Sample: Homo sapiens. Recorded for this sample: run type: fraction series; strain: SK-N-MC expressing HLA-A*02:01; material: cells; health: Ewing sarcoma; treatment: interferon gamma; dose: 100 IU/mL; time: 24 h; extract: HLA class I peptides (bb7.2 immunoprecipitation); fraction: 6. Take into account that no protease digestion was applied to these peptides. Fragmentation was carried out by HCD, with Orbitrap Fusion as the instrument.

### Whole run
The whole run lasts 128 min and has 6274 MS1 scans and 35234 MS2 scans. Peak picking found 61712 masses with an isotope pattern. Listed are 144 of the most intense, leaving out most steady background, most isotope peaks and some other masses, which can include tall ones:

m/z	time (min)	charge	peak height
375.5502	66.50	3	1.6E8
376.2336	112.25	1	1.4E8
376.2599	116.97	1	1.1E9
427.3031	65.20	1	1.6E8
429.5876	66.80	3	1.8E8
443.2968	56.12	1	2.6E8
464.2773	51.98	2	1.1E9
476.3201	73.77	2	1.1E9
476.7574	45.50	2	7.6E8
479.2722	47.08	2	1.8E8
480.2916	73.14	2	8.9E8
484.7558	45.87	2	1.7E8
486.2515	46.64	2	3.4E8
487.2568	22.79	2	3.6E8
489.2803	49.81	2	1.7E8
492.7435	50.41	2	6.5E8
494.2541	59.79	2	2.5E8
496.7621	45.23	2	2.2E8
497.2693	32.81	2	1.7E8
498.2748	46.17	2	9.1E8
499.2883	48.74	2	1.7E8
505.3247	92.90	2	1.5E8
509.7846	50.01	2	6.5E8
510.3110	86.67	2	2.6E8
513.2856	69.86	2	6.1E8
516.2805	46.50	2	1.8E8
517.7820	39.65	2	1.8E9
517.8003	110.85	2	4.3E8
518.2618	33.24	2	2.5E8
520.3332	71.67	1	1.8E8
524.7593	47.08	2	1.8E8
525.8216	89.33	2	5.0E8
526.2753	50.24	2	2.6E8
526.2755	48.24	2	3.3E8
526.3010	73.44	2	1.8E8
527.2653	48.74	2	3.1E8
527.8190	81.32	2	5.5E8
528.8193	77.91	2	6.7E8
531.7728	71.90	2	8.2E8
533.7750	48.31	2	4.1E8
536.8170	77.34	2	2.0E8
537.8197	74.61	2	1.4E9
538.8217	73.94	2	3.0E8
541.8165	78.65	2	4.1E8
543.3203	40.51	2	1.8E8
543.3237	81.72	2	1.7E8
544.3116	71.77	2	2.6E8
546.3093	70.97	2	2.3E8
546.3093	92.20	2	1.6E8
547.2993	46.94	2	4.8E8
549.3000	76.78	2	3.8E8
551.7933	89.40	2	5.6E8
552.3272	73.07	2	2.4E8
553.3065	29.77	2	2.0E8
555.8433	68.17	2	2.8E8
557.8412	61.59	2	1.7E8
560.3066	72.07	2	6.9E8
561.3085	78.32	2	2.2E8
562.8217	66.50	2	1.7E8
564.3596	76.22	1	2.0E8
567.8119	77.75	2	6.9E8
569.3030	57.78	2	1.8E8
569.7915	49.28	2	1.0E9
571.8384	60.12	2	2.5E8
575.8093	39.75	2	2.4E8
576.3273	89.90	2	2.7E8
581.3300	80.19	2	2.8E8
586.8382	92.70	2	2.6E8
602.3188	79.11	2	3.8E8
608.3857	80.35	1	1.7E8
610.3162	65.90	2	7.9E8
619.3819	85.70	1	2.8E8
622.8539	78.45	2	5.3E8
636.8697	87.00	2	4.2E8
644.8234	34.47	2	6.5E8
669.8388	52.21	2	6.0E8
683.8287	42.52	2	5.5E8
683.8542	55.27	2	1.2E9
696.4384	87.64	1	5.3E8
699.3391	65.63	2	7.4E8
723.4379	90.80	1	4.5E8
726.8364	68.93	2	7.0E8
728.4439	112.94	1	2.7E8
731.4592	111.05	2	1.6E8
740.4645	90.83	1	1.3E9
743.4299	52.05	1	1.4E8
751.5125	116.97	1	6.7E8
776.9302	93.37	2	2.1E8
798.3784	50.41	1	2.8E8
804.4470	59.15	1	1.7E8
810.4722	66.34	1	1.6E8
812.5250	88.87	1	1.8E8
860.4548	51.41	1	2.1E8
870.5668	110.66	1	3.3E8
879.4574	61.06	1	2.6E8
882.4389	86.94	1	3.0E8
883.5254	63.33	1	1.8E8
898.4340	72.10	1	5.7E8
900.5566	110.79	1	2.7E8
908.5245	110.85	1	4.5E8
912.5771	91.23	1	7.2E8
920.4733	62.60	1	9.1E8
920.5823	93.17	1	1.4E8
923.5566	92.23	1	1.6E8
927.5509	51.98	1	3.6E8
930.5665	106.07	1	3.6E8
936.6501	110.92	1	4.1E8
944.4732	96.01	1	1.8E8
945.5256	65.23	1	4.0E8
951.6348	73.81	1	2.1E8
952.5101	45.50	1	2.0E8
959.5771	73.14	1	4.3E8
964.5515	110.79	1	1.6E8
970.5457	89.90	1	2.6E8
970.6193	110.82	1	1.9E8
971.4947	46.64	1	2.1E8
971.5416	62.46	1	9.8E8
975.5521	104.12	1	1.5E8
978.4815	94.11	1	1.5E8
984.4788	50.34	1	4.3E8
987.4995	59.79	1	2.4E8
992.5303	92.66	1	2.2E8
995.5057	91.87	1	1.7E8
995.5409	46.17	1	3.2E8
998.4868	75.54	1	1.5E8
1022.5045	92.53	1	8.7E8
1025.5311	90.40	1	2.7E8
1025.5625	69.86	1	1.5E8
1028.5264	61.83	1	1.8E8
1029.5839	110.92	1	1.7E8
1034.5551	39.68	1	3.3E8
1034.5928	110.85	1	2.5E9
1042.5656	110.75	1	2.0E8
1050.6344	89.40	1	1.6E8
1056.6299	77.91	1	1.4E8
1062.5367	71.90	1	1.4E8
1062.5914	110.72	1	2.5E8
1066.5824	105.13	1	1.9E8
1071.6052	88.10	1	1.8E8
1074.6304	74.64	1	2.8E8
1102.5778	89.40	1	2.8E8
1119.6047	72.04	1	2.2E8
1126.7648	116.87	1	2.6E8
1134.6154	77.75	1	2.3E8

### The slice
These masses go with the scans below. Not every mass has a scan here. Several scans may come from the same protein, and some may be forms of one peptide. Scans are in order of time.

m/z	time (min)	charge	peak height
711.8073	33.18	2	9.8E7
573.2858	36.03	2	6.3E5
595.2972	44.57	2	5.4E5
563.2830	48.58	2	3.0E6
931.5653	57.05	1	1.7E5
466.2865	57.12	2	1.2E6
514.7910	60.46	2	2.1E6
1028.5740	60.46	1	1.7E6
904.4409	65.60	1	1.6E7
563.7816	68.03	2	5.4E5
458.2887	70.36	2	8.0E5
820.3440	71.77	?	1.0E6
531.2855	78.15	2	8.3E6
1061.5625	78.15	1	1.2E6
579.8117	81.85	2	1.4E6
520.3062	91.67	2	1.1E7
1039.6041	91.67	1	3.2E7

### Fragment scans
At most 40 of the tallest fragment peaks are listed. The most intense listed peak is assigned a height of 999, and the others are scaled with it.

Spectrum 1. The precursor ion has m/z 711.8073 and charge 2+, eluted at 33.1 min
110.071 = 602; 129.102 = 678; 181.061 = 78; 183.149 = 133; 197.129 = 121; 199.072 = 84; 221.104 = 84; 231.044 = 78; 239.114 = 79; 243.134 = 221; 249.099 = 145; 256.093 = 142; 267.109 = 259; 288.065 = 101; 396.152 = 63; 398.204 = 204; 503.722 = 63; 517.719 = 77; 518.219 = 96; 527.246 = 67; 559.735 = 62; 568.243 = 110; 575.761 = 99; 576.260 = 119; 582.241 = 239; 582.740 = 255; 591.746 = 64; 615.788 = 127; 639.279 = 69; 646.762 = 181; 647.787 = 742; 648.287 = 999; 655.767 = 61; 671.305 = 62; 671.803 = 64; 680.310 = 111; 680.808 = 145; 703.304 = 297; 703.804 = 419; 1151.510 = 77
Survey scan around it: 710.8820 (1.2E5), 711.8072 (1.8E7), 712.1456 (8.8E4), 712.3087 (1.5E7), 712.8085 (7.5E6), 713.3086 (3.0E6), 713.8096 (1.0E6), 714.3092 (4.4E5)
Shortlist: no confident match

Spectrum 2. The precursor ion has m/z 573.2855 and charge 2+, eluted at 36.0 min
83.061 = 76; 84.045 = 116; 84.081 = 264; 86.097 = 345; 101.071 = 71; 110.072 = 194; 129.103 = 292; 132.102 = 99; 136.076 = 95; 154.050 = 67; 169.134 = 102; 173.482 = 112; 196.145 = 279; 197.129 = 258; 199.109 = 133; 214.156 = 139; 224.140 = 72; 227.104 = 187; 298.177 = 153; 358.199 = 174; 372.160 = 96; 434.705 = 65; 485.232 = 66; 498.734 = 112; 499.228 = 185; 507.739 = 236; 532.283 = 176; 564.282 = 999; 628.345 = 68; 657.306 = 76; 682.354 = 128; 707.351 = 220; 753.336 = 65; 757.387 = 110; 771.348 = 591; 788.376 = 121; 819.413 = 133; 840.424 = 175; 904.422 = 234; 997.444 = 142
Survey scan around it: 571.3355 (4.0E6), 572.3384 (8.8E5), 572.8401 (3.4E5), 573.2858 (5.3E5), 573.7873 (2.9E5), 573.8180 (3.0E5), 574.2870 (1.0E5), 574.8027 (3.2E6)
Shortlist:
  QLM(+15.99)ERNPEI (prob. 99%)
Protein: Ubiquilin-4 (UBQLN4, Q9NRR5)
Ion assignments:
* 84.045 = immonium E-18
* 86.097 = immonium L/I
* 101.071 = a1
* 132.102 = y1
* 199.109 = internal PE-28
* 214.156 = a2
* 224.140 = b2-18
* 227.104 = internal PE
* 358.199 = y3
* 372.160 = b3-17
* 434.705 = b7-17(2+)
* 498.734 = b8-18(2+)
* 499.228 = b8-17(2+)
* 507.739 = b8(2+)
* 564.282 = precursor-18(2+)
* 628.345 = y5
* 657.306 = b5-17
* 757.387 = y6
* 771.348 = b6-17
* 788.376 = b6
* 840.424 = y7-64
* 904.422 = y7
* 997.444 = b8-17

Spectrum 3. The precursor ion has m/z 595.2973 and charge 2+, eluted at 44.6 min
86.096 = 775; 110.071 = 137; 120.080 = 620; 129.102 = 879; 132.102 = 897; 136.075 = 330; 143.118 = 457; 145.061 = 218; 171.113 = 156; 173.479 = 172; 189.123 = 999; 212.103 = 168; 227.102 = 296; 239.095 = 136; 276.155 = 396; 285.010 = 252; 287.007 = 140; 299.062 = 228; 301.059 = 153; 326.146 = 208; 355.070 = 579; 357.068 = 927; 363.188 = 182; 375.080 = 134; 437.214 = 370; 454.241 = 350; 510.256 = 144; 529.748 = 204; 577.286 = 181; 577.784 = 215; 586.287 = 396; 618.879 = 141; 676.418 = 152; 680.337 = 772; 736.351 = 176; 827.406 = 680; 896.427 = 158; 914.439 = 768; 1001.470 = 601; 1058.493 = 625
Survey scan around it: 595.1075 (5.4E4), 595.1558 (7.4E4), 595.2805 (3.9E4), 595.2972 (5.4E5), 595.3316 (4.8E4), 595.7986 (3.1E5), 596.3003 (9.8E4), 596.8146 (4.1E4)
Shortlist:
  KPNNPEFSSGL (prob. 99%)
Protein: Interferon-induced protein with tetratricopeptide repeats 3 (IFIT3, O14879)
Ion assignments:
* 86.096 = immonium L/I
* 120.080 = immonium F
* 132.102 = y1
* 145.061 = internal SG
* 171.113 = y2-18
* 189.123 = y2
* 212.103 = internal PN
* 227.102 = internal PE
* 276.155 = y3
* 326.146 = internal PNN
* 363.188 = y4
* 437.214 = b4-17
* 454.241 = b4
* 510.256 = y5
* 529.748 = b10(2+)
* 586.287 = precursor-18(2+)
* 680.337 = b6
* 736.351 = y7
* 827.406 = b7
* 896.427 = b8-18
* 914.439 = b8
* 1001.470 = b9
* 1058.493 = b10

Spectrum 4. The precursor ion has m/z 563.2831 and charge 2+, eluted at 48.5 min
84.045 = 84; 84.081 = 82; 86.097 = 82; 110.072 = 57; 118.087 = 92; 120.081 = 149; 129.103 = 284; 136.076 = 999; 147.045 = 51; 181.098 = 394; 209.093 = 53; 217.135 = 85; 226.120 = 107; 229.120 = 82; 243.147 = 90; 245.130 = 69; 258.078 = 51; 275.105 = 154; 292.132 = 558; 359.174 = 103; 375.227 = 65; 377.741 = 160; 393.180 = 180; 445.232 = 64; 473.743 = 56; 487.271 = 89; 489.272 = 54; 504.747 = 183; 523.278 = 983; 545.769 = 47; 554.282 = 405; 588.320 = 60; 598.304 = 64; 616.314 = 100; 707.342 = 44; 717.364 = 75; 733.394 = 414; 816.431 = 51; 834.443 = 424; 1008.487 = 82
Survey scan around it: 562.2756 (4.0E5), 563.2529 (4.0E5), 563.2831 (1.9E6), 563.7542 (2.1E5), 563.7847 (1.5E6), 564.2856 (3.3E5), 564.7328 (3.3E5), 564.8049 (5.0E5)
Shortlist:
  YQTPFNKEV (prob. 99%)
Protein: Interferon-induced protein with tetratricopeptide repeats 3 (IFIT3, O14879)
Ion assignments:
* 84.045 = immonium E-18
* 84.081 = immonium K-17
* 118.087 = y1
* 120.081 = immonium F
* 136.076 = immonium Y
* 217.135 = internal PF-28
* 229.120 = y2-18
* 243.147 = internal NK
* 245.130 = internal PF
* 275.105 = b2-17
* 292.132 = b2
* 359.174 = internal PFN
* 375.227 = y3
* 393.180 = b3
* 487.271 = internal PFNK
* 489.272 = y4
* 504.747 = b8(2+)
* 554.282 = precursor-18(2+)
* 616.314 = internal PFNKE
* 733.394 = y6
* 816.431 = y7-18
* 834.443 = y7
* 1008.487 = b8

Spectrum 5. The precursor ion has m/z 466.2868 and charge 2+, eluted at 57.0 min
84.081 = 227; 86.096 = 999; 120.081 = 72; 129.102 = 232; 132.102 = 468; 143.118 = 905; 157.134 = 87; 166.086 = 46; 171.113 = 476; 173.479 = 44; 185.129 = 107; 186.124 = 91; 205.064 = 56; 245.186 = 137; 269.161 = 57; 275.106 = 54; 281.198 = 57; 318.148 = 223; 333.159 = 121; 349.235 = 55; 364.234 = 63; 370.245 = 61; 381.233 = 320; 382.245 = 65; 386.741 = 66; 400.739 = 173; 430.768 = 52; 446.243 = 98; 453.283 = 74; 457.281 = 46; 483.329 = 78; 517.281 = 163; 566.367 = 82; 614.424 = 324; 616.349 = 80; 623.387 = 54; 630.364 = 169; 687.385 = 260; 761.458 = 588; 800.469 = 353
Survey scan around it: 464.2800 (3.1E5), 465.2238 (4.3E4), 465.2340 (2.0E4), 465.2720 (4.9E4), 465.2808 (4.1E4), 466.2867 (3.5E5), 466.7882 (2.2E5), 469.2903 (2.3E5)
Shortlist:
  AVM(+15.99)GKIALI (prob. 98%)
Protein: ER degradation-enhancing alpha-mannosidase-like protein 3 (EDEM3, Q9BZQ6)
Ion assignments:
* 84.081 = immonium K-17
* 86.096 = immonium L/I
* 132.102 = y1
* 143.118 = a2
* 157.134 = internal IA-28
* 171.113 = b2
* 185.129 = internal IA
* 186.124 = internal GK
* 205.064 = internal M(+15.99)G
* 245.186 = y2
* 318.148 = b3
* 333.159 = internal M(+15.99)GK
* 349.235 = y7-64(2+)
* 370.245 = internal GKIA
* 381.233 = y7(2+)
* 400.739 = b8(2+)
* 430.768 = y8(2+)
* 446.243 = internal M(+15.99)GKI
* 457.281 = precursor-18(2+)
* 614.424 = y6
* 616.349 = b6
* 623.387 = b7-64
* 687.385 = b7
* 761.458 = y7
* 800.469 = b8

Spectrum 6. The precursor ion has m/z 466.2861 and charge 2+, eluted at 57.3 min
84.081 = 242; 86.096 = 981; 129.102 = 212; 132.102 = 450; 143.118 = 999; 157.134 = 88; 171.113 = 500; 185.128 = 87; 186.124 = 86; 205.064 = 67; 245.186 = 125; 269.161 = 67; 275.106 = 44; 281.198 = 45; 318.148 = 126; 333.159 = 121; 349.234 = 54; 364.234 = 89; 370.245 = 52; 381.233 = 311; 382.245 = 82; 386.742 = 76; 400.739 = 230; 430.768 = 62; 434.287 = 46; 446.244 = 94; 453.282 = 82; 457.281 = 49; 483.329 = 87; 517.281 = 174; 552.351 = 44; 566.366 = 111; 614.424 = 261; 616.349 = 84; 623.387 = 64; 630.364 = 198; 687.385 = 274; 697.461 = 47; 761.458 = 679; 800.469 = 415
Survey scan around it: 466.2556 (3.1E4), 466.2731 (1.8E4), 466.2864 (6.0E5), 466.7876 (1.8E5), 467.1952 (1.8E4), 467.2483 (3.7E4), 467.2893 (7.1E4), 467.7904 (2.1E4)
Same precursor as scan 5 and at about the same time. Shared peaks include scan 5's b8, b8(2+), y1, y2, y6, y7, y7(2+) and y8(2+).
Shortlist:
  AVM(+15.99)GKIALI (prob. 98%)
Protein: ER degradation-enhancing alpha-mannosidase-like protein 3 (EDEM3, Q9BZQ6)
Ion assignments:
* 84.081 = immonium K-17
* 86.096 = immonium L/I
* 132.102 = y1
* 143.118 = a2
* 157.134 = internal IA-28
* 171.113 = b2
* 185.128 = internal IA
* 186.124 = internal GK
* 205.064 = internal M(+15.99)G
* 245.186 = y2
* 318.148 = b3
* 333.159 = internal M(+15.99)GK
* 349.234 = y7-64(2+)
* 370.245 = internal GKIA
* 381.233 = y7(2+)
* 400.739 = b8(2+)
* 430.768 = y8(2+)
* 434.287 = precursor-64(2+)
* 446.244 = internal M(+15.99)GKI
* 457.281 = precursor-18(2+)
* 552.351 = b6-64
* 614.424 = y6
* 616.349 = b6
* 623.387 = b7-64
* 687.385 = b7
* 697.461 = y7-64
* 761.458 = y7
* 800.469 = b8

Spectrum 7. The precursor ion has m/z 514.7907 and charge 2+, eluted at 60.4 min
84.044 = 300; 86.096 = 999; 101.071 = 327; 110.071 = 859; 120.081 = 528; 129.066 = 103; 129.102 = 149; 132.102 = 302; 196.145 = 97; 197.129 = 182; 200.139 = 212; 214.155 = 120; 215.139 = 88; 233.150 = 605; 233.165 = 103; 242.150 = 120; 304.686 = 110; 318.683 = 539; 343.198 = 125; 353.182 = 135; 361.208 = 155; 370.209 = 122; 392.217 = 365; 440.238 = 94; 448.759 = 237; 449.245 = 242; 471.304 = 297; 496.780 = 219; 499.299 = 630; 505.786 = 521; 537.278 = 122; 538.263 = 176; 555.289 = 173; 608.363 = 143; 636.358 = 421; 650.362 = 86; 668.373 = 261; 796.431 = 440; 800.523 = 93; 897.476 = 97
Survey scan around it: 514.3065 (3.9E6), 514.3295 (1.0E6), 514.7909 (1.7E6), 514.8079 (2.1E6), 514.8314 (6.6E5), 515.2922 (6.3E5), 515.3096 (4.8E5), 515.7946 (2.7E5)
Shortlist:
  QIQQGLQTL (prob. 98%)
Protein: Ubiquilin-4 (UBQLN4, Q9NRR5) (or a close relative)
Ion assignments:
* 84.044 = immonium Q-17
* 86.096 = immonium L/I
* 101.071 = a1
* 132.102 = y1
* 214.155 = a2
* 215.139 = y2-18
* 233.150 = y2
* 242.150 = b2
* 343.198 = y3-18
* 353.182 = b3-17
* 361.208 = y3
* 370.209 = b3
* 505.786 = precursor-18(2+)
* 537.278 = b5-18
* 538.263 = b5-17
* 555.289 = b5
* 650.362 = b6-18
* 668.373 = b6
* 796.431 = b7
* 897.476 = b8

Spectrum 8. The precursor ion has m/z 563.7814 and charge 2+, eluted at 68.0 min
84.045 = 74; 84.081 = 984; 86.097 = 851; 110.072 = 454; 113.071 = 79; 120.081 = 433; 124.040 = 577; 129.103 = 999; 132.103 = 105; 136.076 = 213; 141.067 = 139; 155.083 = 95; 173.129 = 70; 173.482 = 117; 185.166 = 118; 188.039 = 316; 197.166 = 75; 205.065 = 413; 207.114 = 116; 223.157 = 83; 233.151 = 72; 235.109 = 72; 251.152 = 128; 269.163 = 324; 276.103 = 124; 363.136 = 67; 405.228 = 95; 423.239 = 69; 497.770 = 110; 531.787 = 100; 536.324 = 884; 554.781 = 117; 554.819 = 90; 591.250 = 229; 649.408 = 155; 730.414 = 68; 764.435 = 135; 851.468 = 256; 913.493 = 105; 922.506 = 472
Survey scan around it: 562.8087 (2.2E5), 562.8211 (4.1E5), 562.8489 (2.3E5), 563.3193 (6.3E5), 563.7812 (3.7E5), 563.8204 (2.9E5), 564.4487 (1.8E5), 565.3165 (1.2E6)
Shortlist:
  GM(+15.99)ASDIPGLHL (prob. 99%)
Protein: Golgi-specific brefeldin A-resistance guanine nucleotide exchange factor 1 (GBF1, Q92538)
Ion assignments:
* 86.097 = immonium L/I
* 110.072 = immonium H
* 132.103 = y1
* 141.067 = b2-64
* 155.083 = internal PG
* 205.065 = b2
* 251.152 = y2-18
* 269.163 = y2
* 276.103 = b3
* 363.136 = b4
* 405.228 = internal PGLH
* 531.787 = precursor-64(2+)
* 536.324 = y5
* 554.781 = precursor-18(2+)
* 591.250 = b6
* 649.408 = y6
* 764.435 = y7
* 851.468 = y8
* 922.506 = y9

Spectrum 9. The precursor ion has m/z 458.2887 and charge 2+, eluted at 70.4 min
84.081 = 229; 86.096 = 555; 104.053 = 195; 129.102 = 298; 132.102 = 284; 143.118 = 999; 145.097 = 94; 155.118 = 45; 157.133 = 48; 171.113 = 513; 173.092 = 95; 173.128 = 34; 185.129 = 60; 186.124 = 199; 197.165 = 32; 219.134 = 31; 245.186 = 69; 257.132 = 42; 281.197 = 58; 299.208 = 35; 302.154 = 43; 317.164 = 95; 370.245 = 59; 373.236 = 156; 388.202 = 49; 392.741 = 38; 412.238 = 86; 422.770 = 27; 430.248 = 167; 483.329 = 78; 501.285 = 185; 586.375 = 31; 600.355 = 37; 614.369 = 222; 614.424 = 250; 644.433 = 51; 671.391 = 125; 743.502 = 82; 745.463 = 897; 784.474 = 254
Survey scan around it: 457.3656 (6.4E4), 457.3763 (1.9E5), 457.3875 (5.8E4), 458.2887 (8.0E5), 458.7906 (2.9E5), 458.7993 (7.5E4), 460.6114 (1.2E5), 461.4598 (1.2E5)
Against scan 6, this peptide measures about 15.99 Da lighter. The peaks in common include that scan's b2, y1, y2 and y6. Shifted by that mass, divided by the ion's charge: that scan's b3 to 302.154, b6 to 600.355, b7 to 671.391, b8 to 784.474, b8(2+) to 392.741.
Shortlist:
  AVMGKIALI (prob. 95%)
Protein: ER degradation-enhancing alpha-mannosidase-like protein 3 (EDEM3, Q9BZQ6)
Ion assignments:
* 84.081 = immonium K-17
* 86.096 = immonium L/I
* 104.053 = immonium M
* 132.102 = y1
* 143.118 = a2
* 157.133 = internal IA-28
* 171.113 = b2
* 185.129 = internal IA
* 186.124 = internal GK
* 245.186 = y2
* 299.208 = internal GKI
* 302.154 = b3
* 317.164 = internal MGK
* 370.245 = internal GKIA
* 373.236 = y7(2+)
* 392.741 = b8(2+)
* 422.770 = y8(2+)
* 430.248 = internal MGKI
* 600.355 = b6
* 614.424 = y6
* 671.391 = b7
* 745.463 = y7
* 784.474 = b8

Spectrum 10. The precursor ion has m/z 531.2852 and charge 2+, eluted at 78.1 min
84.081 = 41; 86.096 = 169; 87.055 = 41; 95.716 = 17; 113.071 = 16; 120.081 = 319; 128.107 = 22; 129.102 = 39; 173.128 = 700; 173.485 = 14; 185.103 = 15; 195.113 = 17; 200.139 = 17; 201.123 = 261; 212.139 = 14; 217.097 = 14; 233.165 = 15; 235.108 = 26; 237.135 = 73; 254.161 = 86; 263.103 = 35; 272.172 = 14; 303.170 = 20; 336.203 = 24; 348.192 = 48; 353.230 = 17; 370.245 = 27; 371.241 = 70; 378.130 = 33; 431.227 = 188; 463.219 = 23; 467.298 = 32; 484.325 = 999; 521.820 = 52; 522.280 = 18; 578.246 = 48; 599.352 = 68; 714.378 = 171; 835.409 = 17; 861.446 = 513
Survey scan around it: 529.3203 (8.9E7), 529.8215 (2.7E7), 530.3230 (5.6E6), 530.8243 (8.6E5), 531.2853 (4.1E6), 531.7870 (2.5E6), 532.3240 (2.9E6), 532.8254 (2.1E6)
Shortlist:
  SLFDDPRVL (prob. 99%)
Protein: E3 ubiquitin-protein ligase TRIM13 (TRIM13, O60858)
Ion assignments:
* 86.096 = immonium L/I
* 120.081 = immonium F
* 173.128 = a2
* 201.123 = b2
* 235.108 = internal FD-28
* 254.161 = internal PR
* 263.103 = internal FD
* 348.192 = b3
* 353.230 = internal PRV
* 370.245 = y3-17
* 378.130 = internal FDD
* 431.227 = y7(2+)
* 463.219 = b4
* 467.298 = y4-17
* 484.325 = y4
* 522.280 = precursor-18(2+)
* 578.246 = b5
* 599.352 = y5
* 714.378 = y6
* 861.446 = y7

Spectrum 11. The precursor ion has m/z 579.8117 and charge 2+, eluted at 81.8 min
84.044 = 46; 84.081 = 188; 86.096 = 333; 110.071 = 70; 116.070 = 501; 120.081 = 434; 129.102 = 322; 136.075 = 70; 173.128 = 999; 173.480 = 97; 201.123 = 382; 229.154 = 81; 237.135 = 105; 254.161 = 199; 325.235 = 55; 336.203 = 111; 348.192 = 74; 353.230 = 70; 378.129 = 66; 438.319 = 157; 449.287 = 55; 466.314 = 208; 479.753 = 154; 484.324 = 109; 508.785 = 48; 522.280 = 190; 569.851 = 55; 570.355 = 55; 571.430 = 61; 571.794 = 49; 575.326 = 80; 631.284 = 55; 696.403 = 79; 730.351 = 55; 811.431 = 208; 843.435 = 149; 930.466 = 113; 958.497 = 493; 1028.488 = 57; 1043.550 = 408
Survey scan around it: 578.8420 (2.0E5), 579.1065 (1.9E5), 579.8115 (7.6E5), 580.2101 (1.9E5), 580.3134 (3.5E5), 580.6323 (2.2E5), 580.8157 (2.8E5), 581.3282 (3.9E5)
Compared with scan 10, this peptide measures about 97.05 Da heavier. The peaks in common include that scan's b2 and b3. Moved by the same mass, divided by the ion's charge: scan 10's y5 to 696.403 (y6 here), y6 to 811.431 (y7 here), y7 to 958.497 (y8 here), y7(2+) to 479.753 (y8(2+) here).
Shortlist:
  SLFDDPRVLP (prob. 99%)
Protein: E3 ubiquitin-protein ligase TRIM13 (TRIM13, O60858)
Ion assignments:
* 86.096 = immonium L/I
* 116.070 = y1
* 120.081 = immonium F
* 173.128 = a2
* 201.123 = b2
* 229.154 = y2
* 254.161 = internal PR
* 348.192 = b3
* 353.230 = internal PRV
* 378.129 = internal FDD
* 466.314 = y4-18
* 479.753 = y8(2+)
* 484.324 = y4
* 522.280 = b9(2+)
* 696.403 = y6
* 811.431 = y7
* 930.466 = b8
* 958.497 = y8
* 1043.550 = b9

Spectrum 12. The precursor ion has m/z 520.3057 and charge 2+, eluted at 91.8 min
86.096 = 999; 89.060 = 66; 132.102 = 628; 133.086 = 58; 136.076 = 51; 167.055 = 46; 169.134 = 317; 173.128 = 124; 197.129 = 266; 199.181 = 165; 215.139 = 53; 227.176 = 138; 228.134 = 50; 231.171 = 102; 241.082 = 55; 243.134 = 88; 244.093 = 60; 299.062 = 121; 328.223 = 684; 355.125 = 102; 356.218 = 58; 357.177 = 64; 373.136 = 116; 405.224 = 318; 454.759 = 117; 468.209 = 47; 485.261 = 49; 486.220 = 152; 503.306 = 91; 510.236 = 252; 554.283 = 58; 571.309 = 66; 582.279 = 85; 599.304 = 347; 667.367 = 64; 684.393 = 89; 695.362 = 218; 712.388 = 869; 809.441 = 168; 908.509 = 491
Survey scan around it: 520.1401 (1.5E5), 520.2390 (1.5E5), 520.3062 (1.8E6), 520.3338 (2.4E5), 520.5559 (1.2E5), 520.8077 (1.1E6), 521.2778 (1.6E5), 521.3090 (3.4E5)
Shortlist:
  ILEENIPVL (prob. 99%)
Protein: Breast carcinoma-amplified sequence 4 (BCAS4, Q8TDM0)
Ion assignments:
* 86.096 = immonium L/I
* 132.102 = y1
* 169.134 = internal PV-28
* 197.129 = internal PV
* 199.181 = a2
* 215.139 = internal LE-28
* 227.176 = b2
* 228.134 = internal NI
* 231.171 = y2
* 243.134 = internal LE
* 244.093 = internal EN
* 328.223 = y3
* 355.125 = internal EEN-18
* 356.218 = b3
* 357.177 = internal ENI
* 373.136 = internal EEN
* 485.261 = b4
* 486.220 = internal LEEN
* 571.309 = a5
* 582.279 = b5-17
* 599.304 = b5
* 667.367 = y6-17
* 684.393 = y6
* 695.362 = b6-17
* 712.388 = b6
* 809.441 = b7
* 908.509 = b8

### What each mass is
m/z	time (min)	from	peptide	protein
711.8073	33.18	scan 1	no label	-
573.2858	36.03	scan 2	QLM(+15.99)ERNPEI	UBQLN4
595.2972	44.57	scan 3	KPNNPEFSSGL	IFIT3
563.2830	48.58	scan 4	YQTPFNKEV	IFIT3
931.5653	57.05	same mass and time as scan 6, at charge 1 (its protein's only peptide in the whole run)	AVM(+15.99)GKIALI	EDEM3 (rests on one peptide)
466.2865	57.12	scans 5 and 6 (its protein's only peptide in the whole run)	AVM(+15.99)GKIALI	EDEM3 (rests on one peptide)
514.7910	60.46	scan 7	QIQQGLQTL	UBQLN4 (or a close relative)
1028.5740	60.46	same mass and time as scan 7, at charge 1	QIQQGLQTL	UBQLN4 (or a close relative)
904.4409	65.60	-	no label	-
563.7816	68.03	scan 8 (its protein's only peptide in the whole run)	GM(+15.99)ASDIPGLHL	GBF1 (rests on one peptide)
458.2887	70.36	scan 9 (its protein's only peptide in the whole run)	AVMGKIALI	EDEM3 (rests on one peptide)
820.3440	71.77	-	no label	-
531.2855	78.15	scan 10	SLFDDPRVL	TRIM13
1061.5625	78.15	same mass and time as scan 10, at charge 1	SLFDDPRVL	TRIM13
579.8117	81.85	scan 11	SLFDDPRVLP	TRIM13
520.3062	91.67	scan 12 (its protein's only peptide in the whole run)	ILEENIPVL	BCAS4 (rests on one peptide)
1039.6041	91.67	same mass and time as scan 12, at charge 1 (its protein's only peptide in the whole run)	ILEENIPVL	BCAS4 (rests on one peptide)

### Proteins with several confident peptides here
- Scans 2 and 7: 2 peptides of Ubiquilin-4 (UBQLN4, Q9NRR5). These scans cover residues 227-235 and 471-479 of its 601 residues. 1 of the peptides could also come from a close relative.
- Scans 3 and 4: 2 peptides of Interferon-induced protein with tetratricopeptide repeats 3 (IFIT3, O14879). These scans cover residues 166-176 and 344-352 of its 490 residues.
- Scans 10 and 11: 2 peptides of E3 ubiquitin-protein ligase TRIM13 (TRIM13, O60858). These scans cover residues 15-24 of its 407 residues.